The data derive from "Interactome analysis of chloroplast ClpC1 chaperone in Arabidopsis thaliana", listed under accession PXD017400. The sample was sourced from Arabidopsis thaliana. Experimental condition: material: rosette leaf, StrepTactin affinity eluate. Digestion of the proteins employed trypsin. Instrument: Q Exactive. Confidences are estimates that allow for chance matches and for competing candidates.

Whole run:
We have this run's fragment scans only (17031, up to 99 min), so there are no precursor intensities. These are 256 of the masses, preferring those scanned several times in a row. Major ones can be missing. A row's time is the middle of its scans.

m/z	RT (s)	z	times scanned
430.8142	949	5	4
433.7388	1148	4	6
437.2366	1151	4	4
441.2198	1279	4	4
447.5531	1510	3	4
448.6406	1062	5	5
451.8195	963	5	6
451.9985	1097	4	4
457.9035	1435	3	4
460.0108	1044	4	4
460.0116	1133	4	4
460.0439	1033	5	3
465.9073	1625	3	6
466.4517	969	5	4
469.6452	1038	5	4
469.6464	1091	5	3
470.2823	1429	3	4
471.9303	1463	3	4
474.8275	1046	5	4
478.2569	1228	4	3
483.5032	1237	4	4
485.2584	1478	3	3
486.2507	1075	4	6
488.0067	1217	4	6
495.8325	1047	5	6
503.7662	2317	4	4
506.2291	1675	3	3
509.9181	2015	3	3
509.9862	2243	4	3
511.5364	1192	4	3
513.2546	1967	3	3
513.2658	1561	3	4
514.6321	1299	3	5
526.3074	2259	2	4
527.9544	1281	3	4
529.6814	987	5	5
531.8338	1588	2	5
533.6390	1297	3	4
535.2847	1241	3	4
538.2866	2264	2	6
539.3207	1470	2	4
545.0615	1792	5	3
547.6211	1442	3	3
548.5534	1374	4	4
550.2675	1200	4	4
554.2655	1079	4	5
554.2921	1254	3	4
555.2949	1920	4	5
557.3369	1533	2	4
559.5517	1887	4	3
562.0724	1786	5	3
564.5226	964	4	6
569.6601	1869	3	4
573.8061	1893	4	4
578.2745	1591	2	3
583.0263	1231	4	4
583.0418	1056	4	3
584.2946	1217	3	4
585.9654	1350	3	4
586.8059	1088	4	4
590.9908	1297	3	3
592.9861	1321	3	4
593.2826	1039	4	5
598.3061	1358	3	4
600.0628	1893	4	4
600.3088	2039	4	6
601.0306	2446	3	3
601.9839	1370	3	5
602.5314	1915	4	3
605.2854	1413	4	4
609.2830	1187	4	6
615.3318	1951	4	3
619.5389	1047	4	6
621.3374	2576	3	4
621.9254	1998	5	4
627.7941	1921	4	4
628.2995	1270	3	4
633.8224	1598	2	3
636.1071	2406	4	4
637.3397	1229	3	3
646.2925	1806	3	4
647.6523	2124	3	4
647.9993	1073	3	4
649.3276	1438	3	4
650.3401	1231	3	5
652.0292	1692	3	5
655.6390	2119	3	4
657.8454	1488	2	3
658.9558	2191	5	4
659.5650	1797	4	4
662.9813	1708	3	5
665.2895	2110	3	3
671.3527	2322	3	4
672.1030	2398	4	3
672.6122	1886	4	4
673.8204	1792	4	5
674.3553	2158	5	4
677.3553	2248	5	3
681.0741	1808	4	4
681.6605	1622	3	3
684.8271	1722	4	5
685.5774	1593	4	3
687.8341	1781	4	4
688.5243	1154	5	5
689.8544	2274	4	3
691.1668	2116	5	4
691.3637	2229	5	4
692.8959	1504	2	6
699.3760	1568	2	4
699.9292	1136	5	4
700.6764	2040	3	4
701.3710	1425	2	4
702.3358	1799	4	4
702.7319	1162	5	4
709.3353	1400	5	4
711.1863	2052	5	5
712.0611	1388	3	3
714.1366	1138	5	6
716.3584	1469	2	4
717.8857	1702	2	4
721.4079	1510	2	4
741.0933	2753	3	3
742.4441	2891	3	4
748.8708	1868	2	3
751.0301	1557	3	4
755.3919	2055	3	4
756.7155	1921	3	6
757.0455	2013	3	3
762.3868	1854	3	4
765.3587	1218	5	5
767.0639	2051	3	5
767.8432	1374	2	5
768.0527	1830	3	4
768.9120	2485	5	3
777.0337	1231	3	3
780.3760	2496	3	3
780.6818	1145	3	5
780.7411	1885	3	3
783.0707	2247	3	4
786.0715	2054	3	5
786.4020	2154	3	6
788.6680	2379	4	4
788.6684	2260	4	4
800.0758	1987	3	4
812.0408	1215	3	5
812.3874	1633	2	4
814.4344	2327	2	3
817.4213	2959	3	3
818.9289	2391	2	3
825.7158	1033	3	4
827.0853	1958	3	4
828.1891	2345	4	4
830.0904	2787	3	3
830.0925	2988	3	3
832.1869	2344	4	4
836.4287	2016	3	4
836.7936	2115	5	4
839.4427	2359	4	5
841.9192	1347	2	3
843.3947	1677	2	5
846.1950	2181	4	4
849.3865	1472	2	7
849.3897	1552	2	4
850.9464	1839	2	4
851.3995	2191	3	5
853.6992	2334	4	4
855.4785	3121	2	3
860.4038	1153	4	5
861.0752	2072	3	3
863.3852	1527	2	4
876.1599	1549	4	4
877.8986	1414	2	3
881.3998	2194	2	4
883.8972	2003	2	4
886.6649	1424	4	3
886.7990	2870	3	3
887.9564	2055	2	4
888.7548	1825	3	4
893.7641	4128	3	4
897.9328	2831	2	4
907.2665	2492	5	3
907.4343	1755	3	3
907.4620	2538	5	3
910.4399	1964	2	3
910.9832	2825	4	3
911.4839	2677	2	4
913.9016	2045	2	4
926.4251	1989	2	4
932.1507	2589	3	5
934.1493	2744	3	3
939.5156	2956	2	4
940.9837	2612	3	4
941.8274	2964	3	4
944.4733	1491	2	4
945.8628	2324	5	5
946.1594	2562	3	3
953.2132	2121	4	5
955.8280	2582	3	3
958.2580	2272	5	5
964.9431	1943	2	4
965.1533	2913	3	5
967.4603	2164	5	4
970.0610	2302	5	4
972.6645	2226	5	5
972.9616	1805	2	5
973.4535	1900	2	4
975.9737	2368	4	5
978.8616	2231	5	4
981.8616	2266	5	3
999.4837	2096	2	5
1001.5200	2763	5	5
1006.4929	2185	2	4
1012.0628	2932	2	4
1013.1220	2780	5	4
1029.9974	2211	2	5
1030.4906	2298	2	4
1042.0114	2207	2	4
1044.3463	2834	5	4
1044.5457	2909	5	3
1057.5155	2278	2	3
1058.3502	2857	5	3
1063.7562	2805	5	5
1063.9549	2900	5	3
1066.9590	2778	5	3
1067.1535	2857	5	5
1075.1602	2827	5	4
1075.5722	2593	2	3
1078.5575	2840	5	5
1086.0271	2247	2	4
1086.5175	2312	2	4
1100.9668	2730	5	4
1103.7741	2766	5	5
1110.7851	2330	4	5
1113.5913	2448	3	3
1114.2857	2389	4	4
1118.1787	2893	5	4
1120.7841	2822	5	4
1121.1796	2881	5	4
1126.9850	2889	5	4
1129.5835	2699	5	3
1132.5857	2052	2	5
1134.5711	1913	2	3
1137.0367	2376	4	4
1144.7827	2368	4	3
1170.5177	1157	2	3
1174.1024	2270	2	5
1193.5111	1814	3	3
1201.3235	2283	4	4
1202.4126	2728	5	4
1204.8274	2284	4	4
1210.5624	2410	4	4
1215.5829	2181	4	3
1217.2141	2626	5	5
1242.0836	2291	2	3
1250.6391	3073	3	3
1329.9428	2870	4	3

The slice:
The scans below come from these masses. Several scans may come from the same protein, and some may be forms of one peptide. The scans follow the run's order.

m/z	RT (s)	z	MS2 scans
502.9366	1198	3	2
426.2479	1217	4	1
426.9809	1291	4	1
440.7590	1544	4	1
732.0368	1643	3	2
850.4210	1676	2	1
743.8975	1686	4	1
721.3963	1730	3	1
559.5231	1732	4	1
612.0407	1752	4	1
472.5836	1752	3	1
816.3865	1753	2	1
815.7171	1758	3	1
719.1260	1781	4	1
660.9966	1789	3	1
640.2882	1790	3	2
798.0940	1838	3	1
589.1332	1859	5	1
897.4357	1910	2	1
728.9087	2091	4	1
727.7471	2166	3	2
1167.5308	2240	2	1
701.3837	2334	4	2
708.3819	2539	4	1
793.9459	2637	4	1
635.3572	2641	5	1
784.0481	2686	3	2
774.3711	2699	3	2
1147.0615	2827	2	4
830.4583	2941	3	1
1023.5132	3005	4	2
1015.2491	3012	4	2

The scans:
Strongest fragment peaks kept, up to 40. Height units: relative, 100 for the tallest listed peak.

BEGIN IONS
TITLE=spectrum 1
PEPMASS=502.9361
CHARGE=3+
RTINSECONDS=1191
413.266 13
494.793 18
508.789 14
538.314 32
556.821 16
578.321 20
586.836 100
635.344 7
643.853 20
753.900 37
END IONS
Match: GYNPSYGARPLRR
Estimated confidence: 90%
Ion assignments:
y7^2+ 413.266
y8^2+ 494.793
y9^2+ 538.314
y10^2+ 586.836
y11^2+ 643.853
y10-NH3^2+ 578.321
y11-NH3^2+ 635.344
precursor^2+ 753.900

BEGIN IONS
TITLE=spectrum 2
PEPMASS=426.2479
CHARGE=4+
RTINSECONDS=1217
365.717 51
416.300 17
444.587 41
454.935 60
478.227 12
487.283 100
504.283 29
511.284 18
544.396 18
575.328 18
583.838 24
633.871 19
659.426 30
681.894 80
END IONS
Match: ELPPVQEHIDKLRK
Estimated confidence: 90%
Ion assignments:
y3 416.300
y4 544.396
y5 659.426
y9^2+ 583.838
y11^2+ 681.894
y11^3+ 454.935
y12^3+ 487.283
y12^4+ 365.717
y9-NH3^2+ 575.328

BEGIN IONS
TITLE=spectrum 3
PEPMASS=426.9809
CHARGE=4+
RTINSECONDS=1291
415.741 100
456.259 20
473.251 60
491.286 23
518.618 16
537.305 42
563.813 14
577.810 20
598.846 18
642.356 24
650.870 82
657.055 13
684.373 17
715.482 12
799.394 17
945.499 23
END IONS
Match: SM[+15.9949]GINLKDARVEVEK
Estimated confidence: 90%
Ion assignments:
y7^2+ 415.741
y8 945.499
y8^2+ 473.251
y9^2+ 537.305
y11^2+ 650.870
y11-NH3^2+ 642.356
int(ARVE) 456.259

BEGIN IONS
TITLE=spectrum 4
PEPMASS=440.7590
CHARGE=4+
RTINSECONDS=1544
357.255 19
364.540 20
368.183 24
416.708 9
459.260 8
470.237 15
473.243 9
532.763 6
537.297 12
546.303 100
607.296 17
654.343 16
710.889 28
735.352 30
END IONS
Match: LLILTDPRTDHQPIK
Estimated confidence: 90%
Ion assignments:
y3 357.255
y9^2+ 546.303
y9^3+ 364.540
y11^2+ 654.343
y12^2+ 710.889
y9-H2O^2+ 537.297
int(TDPR) 470.237
int(PRTDH) 607.296

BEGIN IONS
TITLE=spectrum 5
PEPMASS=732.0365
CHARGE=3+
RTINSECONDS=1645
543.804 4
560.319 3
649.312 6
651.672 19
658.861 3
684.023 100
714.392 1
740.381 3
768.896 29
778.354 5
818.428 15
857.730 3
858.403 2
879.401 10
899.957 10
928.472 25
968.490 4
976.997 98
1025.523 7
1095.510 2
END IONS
Match: GSPPGYVGYTEGGQLTEAVRR
Estimated confidence: 90%
Ion assignments:
y10^2+ 543.804
y12^2+ 658.861
y13^2+ 740.381
y14^2+ 768.896
y15^2+ 818.428
y16^2+ 899.957
y17^2+ 928.472
y18^2+ 976.997
y19^2+ 1025.523
y19^3+ 684.023
y6-NH3 714.392
y18-NH3^2+ 968.490

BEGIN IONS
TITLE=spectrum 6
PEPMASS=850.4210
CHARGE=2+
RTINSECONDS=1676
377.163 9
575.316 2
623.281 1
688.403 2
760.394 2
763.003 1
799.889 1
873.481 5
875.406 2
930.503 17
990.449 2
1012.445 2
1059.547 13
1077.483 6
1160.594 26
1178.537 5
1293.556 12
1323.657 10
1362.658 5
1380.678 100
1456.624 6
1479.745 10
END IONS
Match: GYVGYTEGGQLTEAVR
Estimated confidence: 99%
Ion assignments:
y5 575.316
y6 688.403
y8 873.481
y9 930.503
y10 1059.547
y11 1160.594
y12 1323.657
y13 1380.678
y14 1479.745
b10 1012.445
y13-H2O 1362.658
b6-H2O 623.281

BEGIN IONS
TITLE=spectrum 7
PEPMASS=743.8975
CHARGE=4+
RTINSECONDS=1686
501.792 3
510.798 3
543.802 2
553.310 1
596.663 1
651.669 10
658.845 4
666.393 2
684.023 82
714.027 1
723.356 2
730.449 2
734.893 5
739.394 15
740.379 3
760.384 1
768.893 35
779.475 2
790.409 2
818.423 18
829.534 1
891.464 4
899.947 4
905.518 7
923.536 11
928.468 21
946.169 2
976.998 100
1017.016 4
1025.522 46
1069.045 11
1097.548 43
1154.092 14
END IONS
Against scan 5, this peptide measures about 778.47 Da heavier. The peaks in common include scan 5's y13^2+, y14^2+, y15^2+, y16^2+, y17^2+, y18^2+, y19^2+ and y19^3+.
Match: HTVSKLIGSPPGYVGYTEGGQLTEAVRR
Estimated confidence: 90%
Ion assignments:
y10^2+ 543.802
y12^2+ 658.845
y13^2+ 740.379
y14^2+ 768.893
y15^2+ 818.423
y16^2+ 899.947
y17^2+ 928.468
y18^2+ 976.998
y18^3+ 651.669
y19^2+ 1025.522
y19^3+ 684.023
y20^2+ 1069.045
y21^2+ 1097.548
y22^2+ 1154.092
b5 553.310
b6 666.393
b7 779.475
b9 923.536
b10^2+ 510.798
y14-NH3^2+ 760.384
y19-NH3^2+ 1017.016
b9-H2O 905.518
b10-H2O^2+ 501.792
precursor-H2O^4+ 739.394

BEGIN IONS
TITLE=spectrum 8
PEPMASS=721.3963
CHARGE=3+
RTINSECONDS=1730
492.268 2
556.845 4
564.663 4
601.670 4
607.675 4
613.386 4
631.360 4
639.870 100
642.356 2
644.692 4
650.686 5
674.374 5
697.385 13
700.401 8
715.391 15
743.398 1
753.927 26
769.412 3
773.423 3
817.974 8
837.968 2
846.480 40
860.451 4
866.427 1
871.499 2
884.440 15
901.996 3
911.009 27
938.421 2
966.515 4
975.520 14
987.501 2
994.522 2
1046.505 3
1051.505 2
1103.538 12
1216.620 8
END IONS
Match: [+27.9949]-LAEEGKLDPVVGRQPQIER
Estimated confidence: 80%
Alternatives: something else (20%)
Ion assignments:
y5 642.356
y8^2+ 492.268
y11^2+ 639.870
y12^2+ 697.385
y13^2+ 753.927
y14^2+ 817.974
y15^2+ 846.480
y16^2+ 911.009
y16^3+ 607.675
y17^2+ 975.520
y17^3+ 650.686
b7 769.412
b8 884.440
b18^2+ 994.522
y8-NH3 966.515
y11-NH3^2+ 631.360
y15-NH3^2+ 837.968
y16-H2O^2+ 901.996
b8-H2O 866.427
precursor-H2O^3+ 715.391

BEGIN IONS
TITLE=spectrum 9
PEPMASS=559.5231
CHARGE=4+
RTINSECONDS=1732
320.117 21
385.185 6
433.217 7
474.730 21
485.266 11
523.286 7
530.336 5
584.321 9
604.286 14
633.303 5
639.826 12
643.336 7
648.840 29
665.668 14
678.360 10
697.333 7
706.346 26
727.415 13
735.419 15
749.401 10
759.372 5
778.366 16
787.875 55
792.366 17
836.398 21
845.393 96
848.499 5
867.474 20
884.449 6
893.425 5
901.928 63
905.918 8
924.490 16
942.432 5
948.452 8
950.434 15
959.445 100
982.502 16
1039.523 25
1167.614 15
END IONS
Match: IGFDLDYDEK[+57.0215]DSSYNRIK
Estimated confidence: 55%
Alternatives: IGFDLDYDEKD[+57.0215]SSYNRIK (15%); something else (30%)
The peaks do not settle the modification site.
Ion assignments for the leading candidate:
y4 530.336
y7 867.474
y8 982.502
y9 1167.614
y9^2+ 584.321
y10^2+ 648.840
y11^2+ 706.346
y12^2+ 787.875
y13^2+ 845.393
y14^2+ 901.928
y15^2+ 959.445
y10-H2O^2+ 639.826
y11-H2O^2+ 697.333
y13-H2O^2+ 836.398
y14-NH3^2+ 893.425
y15-H2O^2+ 950.434

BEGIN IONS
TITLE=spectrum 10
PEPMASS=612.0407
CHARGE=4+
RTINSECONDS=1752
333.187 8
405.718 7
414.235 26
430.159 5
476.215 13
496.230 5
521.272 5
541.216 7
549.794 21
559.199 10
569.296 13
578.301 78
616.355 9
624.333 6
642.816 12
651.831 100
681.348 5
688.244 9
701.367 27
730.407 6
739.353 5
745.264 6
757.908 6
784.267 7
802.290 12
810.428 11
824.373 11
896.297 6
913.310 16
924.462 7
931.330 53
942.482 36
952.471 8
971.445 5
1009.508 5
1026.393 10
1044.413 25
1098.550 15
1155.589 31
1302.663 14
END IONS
Match: NADEEEGGELVFGGVDPNHFKGK
Estimated confidence: 99%
Ion assignments:
y5 616.355
y6 730.407
y7^2+ 414.235
y8 942.482
y9^2+ 521.272
y10 1098.550
y10^2+ 549.794
y11 1155.589
y11^2+ 578.301
y12 1302.663
y12^2+ 651.831
y13^2+ 701.367
y14^2+ 757.908
b4 430.159
b5 559.199
b6 688.244
b7 745.264
b8 802.290
b9 931.330
b10 1044.413
y7-NH3 810.428
y7-NH3^2+ 405.718
y8-H2O 924.462
y11-H2O^2+ 569.296
y12-H2O^2+ 642.816
b8-H2O 784.267
b9-H2O 913.310
b10-H2O 1026.393
int(PNHF) 496.230
int(PNHFKG) 681.348

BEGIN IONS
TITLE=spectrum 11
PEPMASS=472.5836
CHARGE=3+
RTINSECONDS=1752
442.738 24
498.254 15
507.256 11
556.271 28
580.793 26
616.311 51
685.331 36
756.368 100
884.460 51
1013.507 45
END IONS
Match: ALAFEKAEYAFR
Estimated confidence: 99%
Ion assignments:
y5 685.331
y6 756.368
y7 884.460
y7^2+ 442.738
y8 1013.507
y8^2+ 507.256
y9^2+ 580.793
y10^2+ 616.311
y8-H2O^2+ 498.254

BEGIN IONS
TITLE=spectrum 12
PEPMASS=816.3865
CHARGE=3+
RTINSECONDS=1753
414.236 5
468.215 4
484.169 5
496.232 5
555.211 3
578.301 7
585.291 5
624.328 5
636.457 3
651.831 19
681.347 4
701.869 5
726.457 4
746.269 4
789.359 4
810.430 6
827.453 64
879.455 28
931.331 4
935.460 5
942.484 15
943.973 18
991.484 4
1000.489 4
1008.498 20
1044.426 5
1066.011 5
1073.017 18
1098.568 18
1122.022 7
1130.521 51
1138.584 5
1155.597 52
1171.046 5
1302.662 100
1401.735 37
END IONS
Match: NADEEEGGELVFGGVDPNHFKGK at M+2
Estimated confidence: 99%
Ion assignments:
y7 827.453
y7^2+ 414.236
y8 942.484
y10 1098.568
y11 1155.597
y11^2+ 578.301
y12 1302.662
y12^2+ 651.831
y13 1401.735
y17^2+ 879.455
y18^2+ 943.973
y19^2+ 1008.498
y20^2+ 1073.017
y21^2+ 1130.521
b9 931.331
b10 1044.426
y7-NH3 810.430
y11-NH3 1138.584
y18-NH3^2+ 935.460
y21-NH3^2+ 1122.022
int(PNHF) 496.232
int(PNHFK) 624.328
int(PNHFKG) 681.347

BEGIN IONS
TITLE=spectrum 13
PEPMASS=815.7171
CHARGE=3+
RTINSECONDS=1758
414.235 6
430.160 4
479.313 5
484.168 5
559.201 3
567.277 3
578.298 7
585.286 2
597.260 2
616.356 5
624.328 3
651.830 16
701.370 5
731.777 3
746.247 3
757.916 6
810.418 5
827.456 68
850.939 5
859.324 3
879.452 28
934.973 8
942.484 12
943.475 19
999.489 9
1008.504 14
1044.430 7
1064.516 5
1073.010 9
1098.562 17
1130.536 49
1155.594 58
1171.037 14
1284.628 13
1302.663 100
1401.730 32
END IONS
The same neutral mass as scan 10, in a different charge state and at about the same time. The peaks in common include scan 10's y8, y10, y11, y11^2+, y12, y12^2+, y13^2+ and y14^2+.
Match: NADEEEGGELVFGGVDPNHFKGK
Estimated confidence: 99%
Ion assignments:
y5 616.356
y7 827.456
y7^2+ 414.235
y8 942.484
y10 1098.562
y11 1155.594
y11^2+ 578.298
y12 1302.663
y12^2+ 651.830
y13 1401.730
y13^2+ 701.370
y14^2+ 757.916
y16^2+ 850.939
y17^2+ 879.452
y19^2+ 1008.504
y20^2+ 1073.010
y21^2+ 1130.536
b4 430.160
b5 559.201
b10 1044.430
y7-NH3 810.418
y12-H2O 1284.628
y18-H2O^2+ 934.973
y19-H2O^2+ 999.489
y20-NH3^2+ 1064.516
int(PNHFK) 624.328

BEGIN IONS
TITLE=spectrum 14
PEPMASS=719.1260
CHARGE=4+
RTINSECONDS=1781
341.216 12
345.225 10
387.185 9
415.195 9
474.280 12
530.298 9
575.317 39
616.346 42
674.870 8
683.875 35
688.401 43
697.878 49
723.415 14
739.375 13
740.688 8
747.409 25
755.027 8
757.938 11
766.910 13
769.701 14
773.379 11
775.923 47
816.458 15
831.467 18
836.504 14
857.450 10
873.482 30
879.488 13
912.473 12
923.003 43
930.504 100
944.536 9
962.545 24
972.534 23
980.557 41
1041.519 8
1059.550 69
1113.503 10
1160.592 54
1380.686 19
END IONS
Match: HTVSK[+57.0215]LIGSPPGYVGYTEGGQLTEAVR
Estimated confidence: 45%
Alternatives: H[+57.0215]TVSKLIGSPPGYVGYTEGGQLTEAVR (20%); something else (35%)
The peaks do not settle the modification site.
Ion assignments for the leading candidate:
y3 345.225
y5 575.317
y6 688.401
y7 816.458
y8 873.482
y9 930.504
y10 1059.550
y11 1160.592
y13 1380.686
b6 723.415
b7 836.504
b9 980.557
b12^2+ 616.346
b13^2+ 697.878
b14^2+ 747.409
b15^2+ 775.923
b16^2+ 857.450
b9-H2O 962.545
b10-H2O^2+ 530.298

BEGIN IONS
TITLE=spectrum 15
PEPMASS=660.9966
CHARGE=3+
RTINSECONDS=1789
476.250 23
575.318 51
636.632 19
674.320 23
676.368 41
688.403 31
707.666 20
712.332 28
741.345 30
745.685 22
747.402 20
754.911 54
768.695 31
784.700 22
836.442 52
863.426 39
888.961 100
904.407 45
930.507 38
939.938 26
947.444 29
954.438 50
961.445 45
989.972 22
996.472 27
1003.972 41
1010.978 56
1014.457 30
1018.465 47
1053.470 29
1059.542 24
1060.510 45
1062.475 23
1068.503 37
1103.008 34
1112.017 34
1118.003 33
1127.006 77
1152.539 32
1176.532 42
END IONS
Relative to scan 6, this peptide measures about 281.14 Da heavier. Shared peaks include scan 6's y5, y6, y9 and y10.
Match: SPPGYVGYTEGGQLTEAVR
Estimated confidence: 60%
Alternatives: something else (40%)
Ion assignments:
y5 575.318
y6 688.403
y9 930.507
y10 1059.542
b9-H2O 904.407

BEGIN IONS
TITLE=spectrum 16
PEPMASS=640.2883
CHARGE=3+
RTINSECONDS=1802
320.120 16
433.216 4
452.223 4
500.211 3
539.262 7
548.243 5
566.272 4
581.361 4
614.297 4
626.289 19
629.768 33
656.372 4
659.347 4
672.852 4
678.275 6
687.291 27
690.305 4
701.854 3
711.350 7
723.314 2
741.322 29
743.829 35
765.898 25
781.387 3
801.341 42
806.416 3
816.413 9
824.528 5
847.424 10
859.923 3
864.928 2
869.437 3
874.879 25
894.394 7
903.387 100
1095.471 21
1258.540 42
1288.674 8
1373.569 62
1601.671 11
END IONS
Match: IGFDLDYD[-18.0106]EKDSSYNR
Estimated confidence: 60%
Alternatives: IGFDLDYDE[-18.0106]KDSSYNR (25%); something else (15%)
The peaks do not settle the modification site.
Ion assignments for the leading candidate:
y3 452.223
y4 539.262
y5 626.289
y6 741.322
y9 1095.471
y9^2+ 548.243
y10 1258.540
y10^2+ 629.768
y11 1373.569
y11^2+ 687.291
y12^2+ 743.829
y13 1601.671
y13^2+ 801.341
y14^2+ 874.879
y15^2+ 903.387
b4 433.216
y6-H2O 723.314
y11-H2O^2+ 678.275
y15-H2O^2+ 894.394

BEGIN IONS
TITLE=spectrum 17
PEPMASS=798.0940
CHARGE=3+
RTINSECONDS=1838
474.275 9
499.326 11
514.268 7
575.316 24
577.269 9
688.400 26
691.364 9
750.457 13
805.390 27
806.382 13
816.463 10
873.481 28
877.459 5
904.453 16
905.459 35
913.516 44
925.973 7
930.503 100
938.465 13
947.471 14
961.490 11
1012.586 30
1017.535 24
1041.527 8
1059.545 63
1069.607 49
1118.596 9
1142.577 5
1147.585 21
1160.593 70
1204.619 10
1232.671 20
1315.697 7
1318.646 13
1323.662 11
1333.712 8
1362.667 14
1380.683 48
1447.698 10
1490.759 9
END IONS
Against scan 6, this peptide measures about 692.43 Da heavier. Recurring here: scan 6's y5, y6, y8, y9, y10, y11, y12 and y13.
Match: KLIGSPPGYVGYTEGGQLTEAVR
Estimated confidence: 99%
Ion assignments:
y5 575.316
y6 688.400
y7 816.463
y8 873.481
y9 930.503
y10 1059.545
y11 1160.593
y12 1323.662
y13 1380.683
y18^2+ 947.471
b5 499.326
b8 750.457
b9 913.516
b10 1012.586
b11 1069.607
b12 1232.671
b13 1333.712
y10-H2O 1041.527
y11-H2O 1142.577
y13-H2O 1362.667
y18-H2O^2+ 938.465
b13-H2O 1315.697
int(PPGYV) 514.268

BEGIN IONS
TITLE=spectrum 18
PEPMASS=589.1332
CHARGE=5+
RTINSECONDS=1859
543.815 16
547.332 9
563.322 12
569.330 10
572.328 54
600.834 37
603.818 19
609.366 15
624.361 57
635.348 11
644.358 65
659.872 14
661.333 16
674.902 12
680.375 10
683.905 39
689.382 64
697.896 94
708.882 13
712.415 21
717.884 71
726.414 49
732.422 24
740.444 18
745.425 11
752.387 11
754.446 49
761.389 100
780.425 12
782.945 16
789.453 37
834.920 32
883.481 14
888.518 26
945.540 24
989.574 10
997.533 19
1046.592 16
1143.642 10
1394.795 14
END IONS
Match: VGLKNPNRPIASFIFSGPTGVGK[+57.0215]SELAK
Estimated confidence: 25%
Alternatives: VGLKNPNRPIASFIFSGPTGVGKSE[+57.0215]LAK (10%); something else (65%)
The peaks do not settle the modification site.
Ion assignments for the leading candidate:
y6 732.422
y7 789.453
y8 888.518
y9 945.540
y10 1046.592
y11 1143.642
y11^2+ 572.328
y12^2+ 600.834
y13^2+ 644.358
y14^2+ 717.884
b6 609.366
b12^2+ 624.361
b13 1394.795
b13^2+ 697.896
b14^2+ 754.446
y11-H2O^2+ 563.322
y13-H2O^2+ 635.348
y14-H2O^2+ 708.882
b13-NH3^2+ 689.382
b14-H2O^2+ 745.425

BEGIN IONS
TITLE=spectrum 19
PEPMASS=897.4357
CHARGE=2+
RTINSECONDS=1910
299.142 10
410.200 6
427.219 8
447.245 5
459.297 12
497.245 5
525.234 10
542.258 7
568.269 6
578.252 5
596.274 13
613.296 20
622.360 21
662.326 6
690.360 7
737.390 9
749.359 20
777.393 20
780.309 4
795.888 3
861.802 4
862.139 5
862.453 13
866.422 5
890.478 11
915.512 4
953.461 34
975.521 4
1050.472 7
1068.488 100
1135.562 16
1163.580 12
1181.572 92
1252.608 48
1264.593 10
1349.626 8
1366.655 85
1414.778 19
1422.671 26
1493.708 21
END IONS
Match: ADLQNAIDSEDYGLAAK
Estimated confidence: 99%
Ion assignments:
y5 459.297
y6 622.360
y7 737.390
y8 866.422
y9 953.461
y10 1068.488
y11 1181.572
y12 1252.608
y13 1366.655
b5 542.258
b6 613.296
y10-H2O 1050.472
y13-NH3 1349.626
y15-NH3^2+ 795.888
b4-H2O 410.200
b5-NH3 525.234
b6-NH3 596.274

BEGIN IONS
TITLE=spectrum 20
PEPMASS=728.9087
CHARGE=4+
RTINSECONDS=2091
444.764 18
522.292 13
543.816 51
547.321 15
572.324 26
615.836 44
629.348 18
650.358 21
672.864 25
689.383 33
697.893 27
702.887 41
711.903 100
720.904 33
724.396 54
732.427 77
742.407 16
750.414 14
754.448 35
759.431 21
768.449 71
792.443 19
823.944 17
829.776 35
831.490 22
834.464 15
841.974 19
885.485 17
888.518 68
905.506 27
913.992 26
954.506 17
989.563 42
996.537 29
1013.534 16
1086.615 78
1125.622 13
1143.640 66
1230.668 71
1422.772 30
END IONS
Match: [+27.9949]-VGLKNPNRPIASFIFSGPTGVGKSELAK
Estimated confidence: 30%
Alternatives: VGLKNPNRPIAS[+27.9949]FIFSGPTGVGKSELAK (5%); something else (65%)
The peaks do not settle the modification site.
Ion assignments for the leading candidate:
y7 732.427
y8 831.490
y9 888.518
y9^2+ 444.764
y10 989.563
y11 1086.615
y11^2+ 543.816
y12 1143.640
y12^2+ 572.324
y13 1230.668
y13^2+ 615.836
y14^2+ 689.383
y22^3+ 759.431
y24^3+ 829.776
b13 1422.772
b13^2+ 711.903
b14^2+ 768.449
b15^2+ 841.974
b16^2+ 885.485
b17^2+ 913.992
y12-H2O 1125.622
b12-H2O^2+ 629.348
b13-H2O^2+ 702.887
precursor-H2O^4+ 724.396

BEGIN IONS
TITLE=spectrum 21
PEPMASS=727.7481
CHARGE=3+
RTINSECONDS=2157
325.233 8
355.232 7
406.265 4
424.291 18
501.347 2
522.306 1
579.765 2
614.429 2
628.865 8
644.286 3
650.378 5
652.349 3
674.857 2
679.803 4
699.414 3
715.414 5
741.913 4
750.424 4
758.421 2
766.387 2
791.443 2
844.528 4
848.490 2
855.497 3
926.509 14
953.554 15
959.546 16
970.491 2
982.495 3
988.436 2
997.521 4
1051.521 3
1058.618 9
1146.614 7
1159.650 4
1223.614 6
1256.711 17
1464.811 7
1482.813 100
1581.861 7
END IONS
Match: FQPVKVPEPTVDETIQILK
Estimated confidence: 99%
Ion assignments:
y4 501.347
y5 614.429
y7 844.528
y8 959.546
y9 1058.618
y10 1159.650
y11 1256.711
y11^2+ 628.865
y13 1482.813
y13^2+ 741.913
y14 1581.861
y14^2+ 791.443
y15^2+ 855.497
y17^2+ 953.554
b6 699.414
y13-H2O 1464.811

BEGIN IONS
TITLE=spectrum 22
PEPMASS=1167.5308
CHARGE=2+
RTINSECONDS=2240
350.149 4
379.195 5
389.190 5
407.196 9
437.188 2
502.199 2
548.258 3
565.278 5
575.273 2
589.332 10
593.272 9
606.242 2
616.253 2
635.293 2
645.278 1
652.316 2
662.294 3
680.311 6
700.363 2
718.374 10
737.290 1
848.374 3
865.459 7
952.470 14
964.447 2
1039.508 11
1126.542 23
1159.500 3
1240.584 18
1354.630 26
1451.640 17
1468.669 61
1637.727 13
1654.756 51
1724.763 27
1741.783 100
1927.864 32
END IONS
Match: SGVYWSWNNNSSSFENQLSK
Estimated confidence: 99%
Ion assignments:
y5 589.332
y6 718.374
y8 952.470
y9 1039.508
y10 1126.542
y11 1240.584
y12 1354.630
y13 1468.669
y14 1654.756
y15 1741.783
y16 1927.864
b4 407.196
b5 593.272
b6 680.311
y6-H2O 700.363
y13-NH3 1451.640
y14-NH3 1637.727
y15-NH3 1724.763
b6-H2O 662.294
b7-H2O 848.374
a5 565.278
a6 652.316
int(YW) 350.149

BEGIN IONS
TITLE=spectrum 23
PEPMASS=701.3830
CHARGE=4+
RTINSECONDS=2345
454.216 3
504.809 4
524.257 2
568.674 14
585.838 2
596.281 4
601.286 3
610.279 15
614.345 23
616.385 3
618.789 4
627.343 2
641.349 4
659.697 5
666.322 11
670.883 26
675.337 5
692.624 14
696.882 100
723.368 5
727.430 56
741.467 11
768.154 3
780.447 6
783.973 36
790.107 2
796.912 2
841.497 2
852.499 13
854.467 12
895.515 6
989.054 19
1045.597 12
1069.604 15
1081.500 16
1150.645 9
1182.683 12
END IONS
Match: QLGHNYIGSEHLLLGLLREGEGVAAR
Estimated confidence: 90%
Ion assignments:
y11^2+ 585.838
y12^2+ 614.345
y13^2+ 670.883
y14^2+ 727.430
y15^2+ 783.973
y16^2+ 852.499
y16^3+ 568.674
y19^2+ 989.054
y19^3+ 659.697
y20^2+ 1045.597
y24^3+ 854.467
b11^2+ 618.789
b12^2+ 675.337
y7-H2O 641.349
b10-H2O 1081.500
b11-NH3^2+ 610.279
b12-H2O^2+ 666.322
b13-NH3^2+ 723.368
precursor-H2O^4+ 696.882

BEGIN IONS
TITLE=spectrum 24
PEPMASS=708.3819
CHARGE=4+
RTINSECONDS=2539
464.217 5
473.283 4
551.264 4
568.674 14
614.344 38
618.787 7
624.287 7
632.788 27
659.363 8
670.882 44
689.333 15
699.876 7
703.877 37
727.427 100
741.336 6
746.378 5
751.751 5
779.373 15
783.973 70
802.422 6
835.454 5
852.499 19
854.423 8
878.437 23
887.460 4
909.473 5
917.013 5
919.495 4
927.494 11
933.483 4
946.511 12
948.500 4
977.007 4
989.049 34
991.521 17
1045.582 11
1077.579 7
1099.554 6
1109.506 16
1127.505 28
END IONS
Against scan 23, this peptide measures about 28.00 Da heavier. Recurring here: scan 23's y12^2+, y13^2+, y14^2+, y15^2+, y16^2+, y16^3+, y19^2+ and y20^2+. Shifted by that mass, divided by the ion's charge: that scan's b11^2+ to 632.788, b12^2+ to 689.333.
Match: [+27.9949]-QLGHNYIGSEHLLLGLLREGEGVAAR
Estimated confidence: 70%
Alternatives: something else (30%)
Ion assignments:
y5 473.283
y12^2+ 614.344
y13^2+ 670.882
y14^2+ 727.427
y15^2+ 783.973
y16^2+ 852.499
y16^3+ 568.674
y17^2+ 917.013
y19^2+ 989.049
y20^2+ 1045.582
y21^3+ 751.751
y23^3+ 835.454
b4 464.217
b6 741.336
b7 854.423
b10 1127.505
b11^2+ 632.788
b12^2+ 689.333
b14^2+ 802.422
b16^2+ 887.460
b10-H2O 1109.506
b11-NH3^2+ 624.287
b19-H2O^2+ 1077.579
precursor-H2O^4+ 703.877

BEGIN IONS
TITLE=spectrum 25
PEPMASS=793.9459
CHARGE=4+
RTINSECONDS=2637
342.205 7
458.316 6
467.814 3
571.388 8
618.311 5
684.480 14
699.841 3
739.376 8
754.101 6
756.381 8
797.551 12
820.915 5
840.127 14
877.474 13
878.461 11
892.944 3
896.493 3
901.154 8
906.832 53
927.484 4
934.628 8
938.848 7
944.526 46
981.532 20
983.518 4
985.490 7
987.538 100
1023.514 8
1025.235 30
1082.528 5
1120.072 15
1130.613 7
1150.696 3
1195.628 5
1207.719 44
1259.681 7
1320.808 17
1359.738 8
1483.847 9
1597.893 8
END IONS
Match: VLELSLEEARQLGHNYIGSEHLLLGLLR
Estimated confidence: 99%
Ion assignments:
y4 458.316
y5 571.388
y6 684.480
y7 797.551
y8 934.628
y8^2+ 467.814
y10 1150.696
y11 1207.719
y12 1320.808
y13 1483.847
y14 1597.893
y16^2+ 896.493
y20^3+ 754.101
y22^2+ 1259.681
y22^3+ 840.127
y24^2+ 1359.738
y24^3+ 906.832
y25^3+ 944.526
y26^3+ 987.538
y27^3+ 1025.235
b3 342.205
b16^3+ 618.311
b17^2+ 983.518
b20^2+ 1120.072

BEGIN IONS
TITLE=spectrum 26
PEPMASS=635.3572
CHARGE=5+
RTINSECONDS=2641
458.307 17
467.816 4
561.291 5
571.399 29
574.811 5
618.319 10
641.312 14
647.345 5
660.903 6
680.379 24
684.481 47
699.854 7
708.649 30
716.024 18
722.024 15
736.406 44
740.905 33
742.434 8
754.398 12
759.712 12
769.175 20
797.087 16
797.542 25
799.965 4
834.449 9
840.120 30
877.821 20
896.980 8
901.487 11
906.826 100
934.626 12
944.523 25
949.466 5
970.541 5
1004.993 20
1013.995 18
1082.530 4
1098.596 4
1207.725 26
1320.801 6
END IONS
The same neutral mass as scan 25, at another charge and at about the same time. The peaks in common include scan 25's y6, y8, y8^2+, y11, y12, y22^3+, y24^3+ and y25^3+.
Match: VLELSLEEARQLGHNYIGSEHLLLGLLR
Estimated confidence: 90%
Ion assignments:
y4 458.307
y5 571.399
y6 684.481
y8 934.626
y8^2+ 467.816
y11 1207.725
y12 1320.801
y12^2+ 660.903
y13^2+ 742.434
y22^3+ 840.120
y23^3+ 877.821
y24^3+ 906.826
y25^3+ 944.523
b16^3+ 618.319

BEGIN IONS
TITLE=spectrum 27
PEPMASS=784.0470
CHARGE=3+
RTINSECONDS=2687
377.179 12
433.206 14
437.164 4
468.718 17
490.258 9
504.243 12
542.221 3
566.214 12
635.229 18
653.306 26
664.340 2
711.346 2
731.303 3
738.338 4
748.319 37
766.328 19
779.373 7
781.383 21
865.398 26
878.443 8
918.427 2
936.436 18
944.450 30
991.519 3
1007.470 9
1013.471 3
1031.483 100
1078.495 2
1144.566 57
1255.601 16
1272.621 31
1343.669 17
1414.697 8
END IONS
Match: [+57.0215]-YTDESLVAAAQLSYQYISDR
Estimated confidence: 50%
Alternatives: YTD[+57.0215]ESLVAAAQLSYQYISDR (20%); something else (30%)
The peaks do not settle the modification site.
Ion assignments for the leading candidate:
y3 377.179
y4 490.258
y6 781.383
y7 944.450
y8 1031.483
y9 1144.566
y10 1272.621
y11 1343.669
y12 1414.697
b3 437.164
b4 566.214
b6 766.328
b7 865.398
b8 936.436
b9 1007.470
b10 1078.495
y8-H2O 1013.471
y10-NH3 1255.601
b5-H2O 635.229
b6-H2O 748.319
b8-H2O 918.427

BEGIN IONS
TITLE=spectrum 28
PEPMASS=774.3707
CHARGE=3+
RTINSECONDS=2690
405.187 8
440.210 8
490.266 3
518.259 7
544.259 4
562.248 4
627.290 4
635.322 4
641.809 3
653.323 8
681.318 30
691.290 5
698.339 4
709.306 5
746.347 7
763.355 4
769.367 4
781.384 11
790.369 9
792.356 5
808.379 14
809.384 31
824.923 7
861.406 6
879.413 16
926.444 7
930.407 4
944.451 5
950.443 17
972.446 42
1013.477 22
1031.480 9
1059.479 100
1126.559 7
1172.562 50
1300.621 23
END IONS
Match: YTDESLVAAAQLSYQYIS[+27.9949]DR
Estimated confidence: 85%
Alternatives: something else (15%)
Ion assignments:
y4 518.259
y5 681.318
y6 809.384
y7 972.446
y8 1059.479
y9 1172.562
y10 1300.621
b6 709.306
b7 808.379
b8 879.413
b9 950.443
y6-NH3 792.356
y10-H2O^2+ 641.809
b6-H2O 691.290
b7-H2O 790.369
b8-H2O 861.406

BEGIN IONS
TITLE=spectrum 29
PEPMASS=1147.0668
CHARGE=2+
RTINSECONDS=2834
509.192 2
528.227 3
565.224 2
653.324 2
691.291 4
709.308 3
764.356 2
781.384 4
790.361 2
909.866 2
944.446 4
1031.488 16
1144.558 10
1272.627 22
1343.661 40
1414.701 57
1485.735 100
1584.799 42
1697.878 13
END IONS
Relative to scan 28, this peptide measures about 27.97 Da lighter. Recurring here: that scan's b6. Shifted by that mass: scan 28's y8 to 1031.488, y10 to 1272.627.
Match: YTDESLVAAAQLSYQYISDR
Estimated confidence: 90%
Ion assignments:
y5 653.324
y6 781.384
y7 944.446
y8 1031.488
y9 1144.558
y10 1272.627
y11 1343.661
y12 1414.701
y13 1485.735
y14 1584.799
y15 1697.878
b4 509.192
b6 709.308
y6-NH3 764.356
b6-H2O 691.291
b7-H2O 790.361

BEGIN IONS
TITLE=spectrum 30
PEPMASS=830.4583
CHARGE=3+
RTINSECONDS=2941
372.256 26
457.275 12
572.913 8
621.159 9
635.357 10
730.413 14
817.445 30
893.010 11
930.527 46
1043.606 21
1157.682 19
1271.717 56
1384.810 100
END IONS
Match: TVVDQYGQTILDLLLSETQPKK
Estimated confidence: 90%
Ion assignments:
y3 372.256
y6 730.413
y7 817.445
y8 930.527
y9 1043.606
y11 1271.717
y12 1384.810

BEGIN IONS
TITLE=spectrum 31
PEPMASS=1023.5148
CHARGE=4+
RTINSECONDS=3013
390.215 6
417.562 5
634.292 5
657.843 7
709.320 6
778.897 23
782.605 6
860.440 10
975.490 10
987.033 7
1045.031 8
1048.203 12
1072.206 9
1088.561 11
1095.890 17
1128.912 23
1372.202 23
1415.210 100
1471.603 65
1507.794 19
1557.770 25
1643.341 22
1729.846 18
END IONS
Match: YTDESLVAAAQLSYQYISDRFLPDK[+57.0215]AIDLIDEAGSR
Estimated confidence: 30%
Alternatives: YTDESLVAAAQLSYQYISDRFLPD[+57.0215]KAIDLIDEAGSR (10%); something else (60%)
The peaks do not settle the modification site.
Ion assignments for the leading candidate:
y4 390.215
y6 634.292
y8 860.440
y9 975.490
y10 1088.561
y14^2+ 778.897
y17^2+ 987.033
y24^2+ 1415.210

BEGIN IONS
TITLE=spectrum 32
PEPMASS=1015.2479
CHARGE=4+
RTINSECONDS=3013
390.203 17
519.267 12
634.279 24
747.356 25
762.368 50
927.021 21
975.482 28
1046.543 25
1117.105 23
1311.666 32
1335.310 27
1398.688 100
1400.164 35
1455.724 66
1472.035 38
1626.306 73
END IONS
Match: YTDESLVAAAQLSYQYISDRFLPDKAIDLIDEAGSR and an aluminium ion in place of three protons (+23.958 Da), position not fixed by the fragments
Estimated confidence: 40%
Alternatives: something else (60%)
Ion assignments:
y4 390.203
y6 634.279
y7 747.356
y12 1311.666
y14^2+ 762.368
y24^2+ 1398.688

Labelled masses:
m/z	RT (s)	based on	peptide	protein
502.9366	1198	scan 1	GYNPSYGARPLRR	CLPC1
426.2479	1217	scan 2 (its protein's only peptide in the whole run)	ELPPVQEHIDKLRK	MDC12.19 (rests on one peptide)
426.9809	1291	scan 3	SM[+15.9949]GINLKDARVEVEK	CLPC1
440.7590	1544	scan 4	LLILTDPRTDHQPIK	RPSaA (or a close relative)
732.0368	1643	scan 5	GSPPGYVGYTEGGQLTEAVRR	CLPC1 (or a close relative)
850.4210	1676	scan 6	GYVGYTEGGQLTEAVR	CLPC1 (or a close relative)
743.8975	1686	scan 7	HTVSKLIGSPPGYVGYTEGGQLTEAVRR	CLPC1 (or a close relative)
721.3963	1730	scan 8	[+27.9949]-LAEEGKLDPVVGRQPQIER (uncertain)	CLPC1 (or a close relative), if the peptide is right
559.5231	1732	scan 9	IGFDLDYDEK[+57.0215]DSSYNRIK (uncertain)	CLPC1, if the peptide is right
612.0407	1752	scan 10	NADEEEGGELVFGGVDPNHFKGK	APA1
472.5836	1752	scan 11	ALAFEKAEYAFR	CLPF
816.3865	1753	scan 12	NADEEEGGELVFGGVDPNHFKGK at M+2	APA1
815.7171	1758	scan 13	NADEEEGGELVFGGVDPNHFKGK	APA1
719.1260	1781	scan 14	HTVSK[+57.0215]LIGSPPGYVGYTEGGQLTEAVR (only a guess)	CLPC1 (or a close relative), if the peptide is right
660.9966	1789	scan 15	SPPGYVGYTEGGQLTEAVR (uncertain)	CLPC1 (or a close relative), if the peptide is right
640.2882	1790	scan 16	IGFDLDYD[-18.0106]EKDSSYNR (site uncertain)	CLPC1
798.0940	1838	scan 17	KLIGSPPGYVGYTEGGQLTEAVR	CLPC1 (or a close relative)
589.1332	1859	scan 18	VGLKNPNRPIASFIFSGPTGVGK[+57.0215]SELAK (only a guess)	CLPC1 (or a close relative), if the peptide is right
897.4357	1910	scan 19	ADLQNAIDSEDYGLAAK	CLPF
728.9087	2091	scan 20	[+27.9949]-VGLKNPNRPIASFIFSGPTGVGKSELAK (only a guess)	CLPC1 (or a close relative), if the peptide is right
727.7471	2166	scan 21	FQPVKVPEPTVDETIQILK	CLPC1
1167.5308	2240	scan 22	SGVYWSWNNNSSSFENQLSK	PORC
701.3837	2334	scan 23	QLGHNYIGSEHLLLGLLREGEGVAAR	CLPC1 (or a close relative)
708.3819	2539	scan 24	[+27.9949]-QLGHNYIGSEHLLLGLLREGEGVAAR (uncertain)	CLPC1 (or a close relative), if the peptide is right
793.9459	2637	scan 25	VLELSLEEARQLGHNYIGSEHLLLGLLR	CLPC1 (or a close relative)
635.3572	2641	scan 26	VLELSLEEARQLGHNYIGSEHLLLGLLR	CLPC1 (or a close relative)
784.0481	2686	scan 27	[+57.0215]-YTDESLVAAAQLSYQYISDR (only a guess)	CLPC1, if the peptide is right
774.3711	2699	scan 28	YTDESLVAAAQLSYQYIS[+27.9949]DR	CLPC1
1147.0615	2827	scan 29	YTDESLVAAAQLSYQYISDR	CLPC1
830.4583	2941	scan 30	TVVDQYGQTILDLLLSETQPKK	APA1
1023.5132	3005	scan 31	YTDESLVAAAQLSYQYISDRFLPDK[+57.0215]AIDLIDEAGSR (only a guess)	CLPC1, if the peptide is right
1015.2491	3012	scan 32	YTDESLVAAAQLSYQYISDRFLPDKAIDLIDEAGSR + an aluminium ion in place of three protons (+23.958 Da) (site open) (only a guess)	CLPC1, if the peptide is right

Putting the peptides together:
- Scans 1, 3, 5, 6, 7, 16, 17, 21, 23, 25, 26, 28 and 29: 11 peptides of Chaperone protein ClpC1, chloroplastic (CLPC1, Q9FI56). These scans cover residues 144-158, 180-215, 428-446, 460-479, 681-708, 772-787 and 858-870 of its 929 residues. 6 of the peptides could also come from a close relative. Scans 8, 9, 14, 15, 18, 20, 24, 27, 31 and 32 may belong here too.
- Scans 10, 12, 13 and 30: 2 peptides of Aspartic proteinase A1 (APA1, O65390). These scans cover residues 227-249 and 319-340 of its 506 residues.
- Scans 11 and 19: 2 peptides of Clp protease adapter protein ClpF, chloroplastic (CLPF, Q67Y99). These scans cover residues 161-177 and 196-207 of its 330 residues.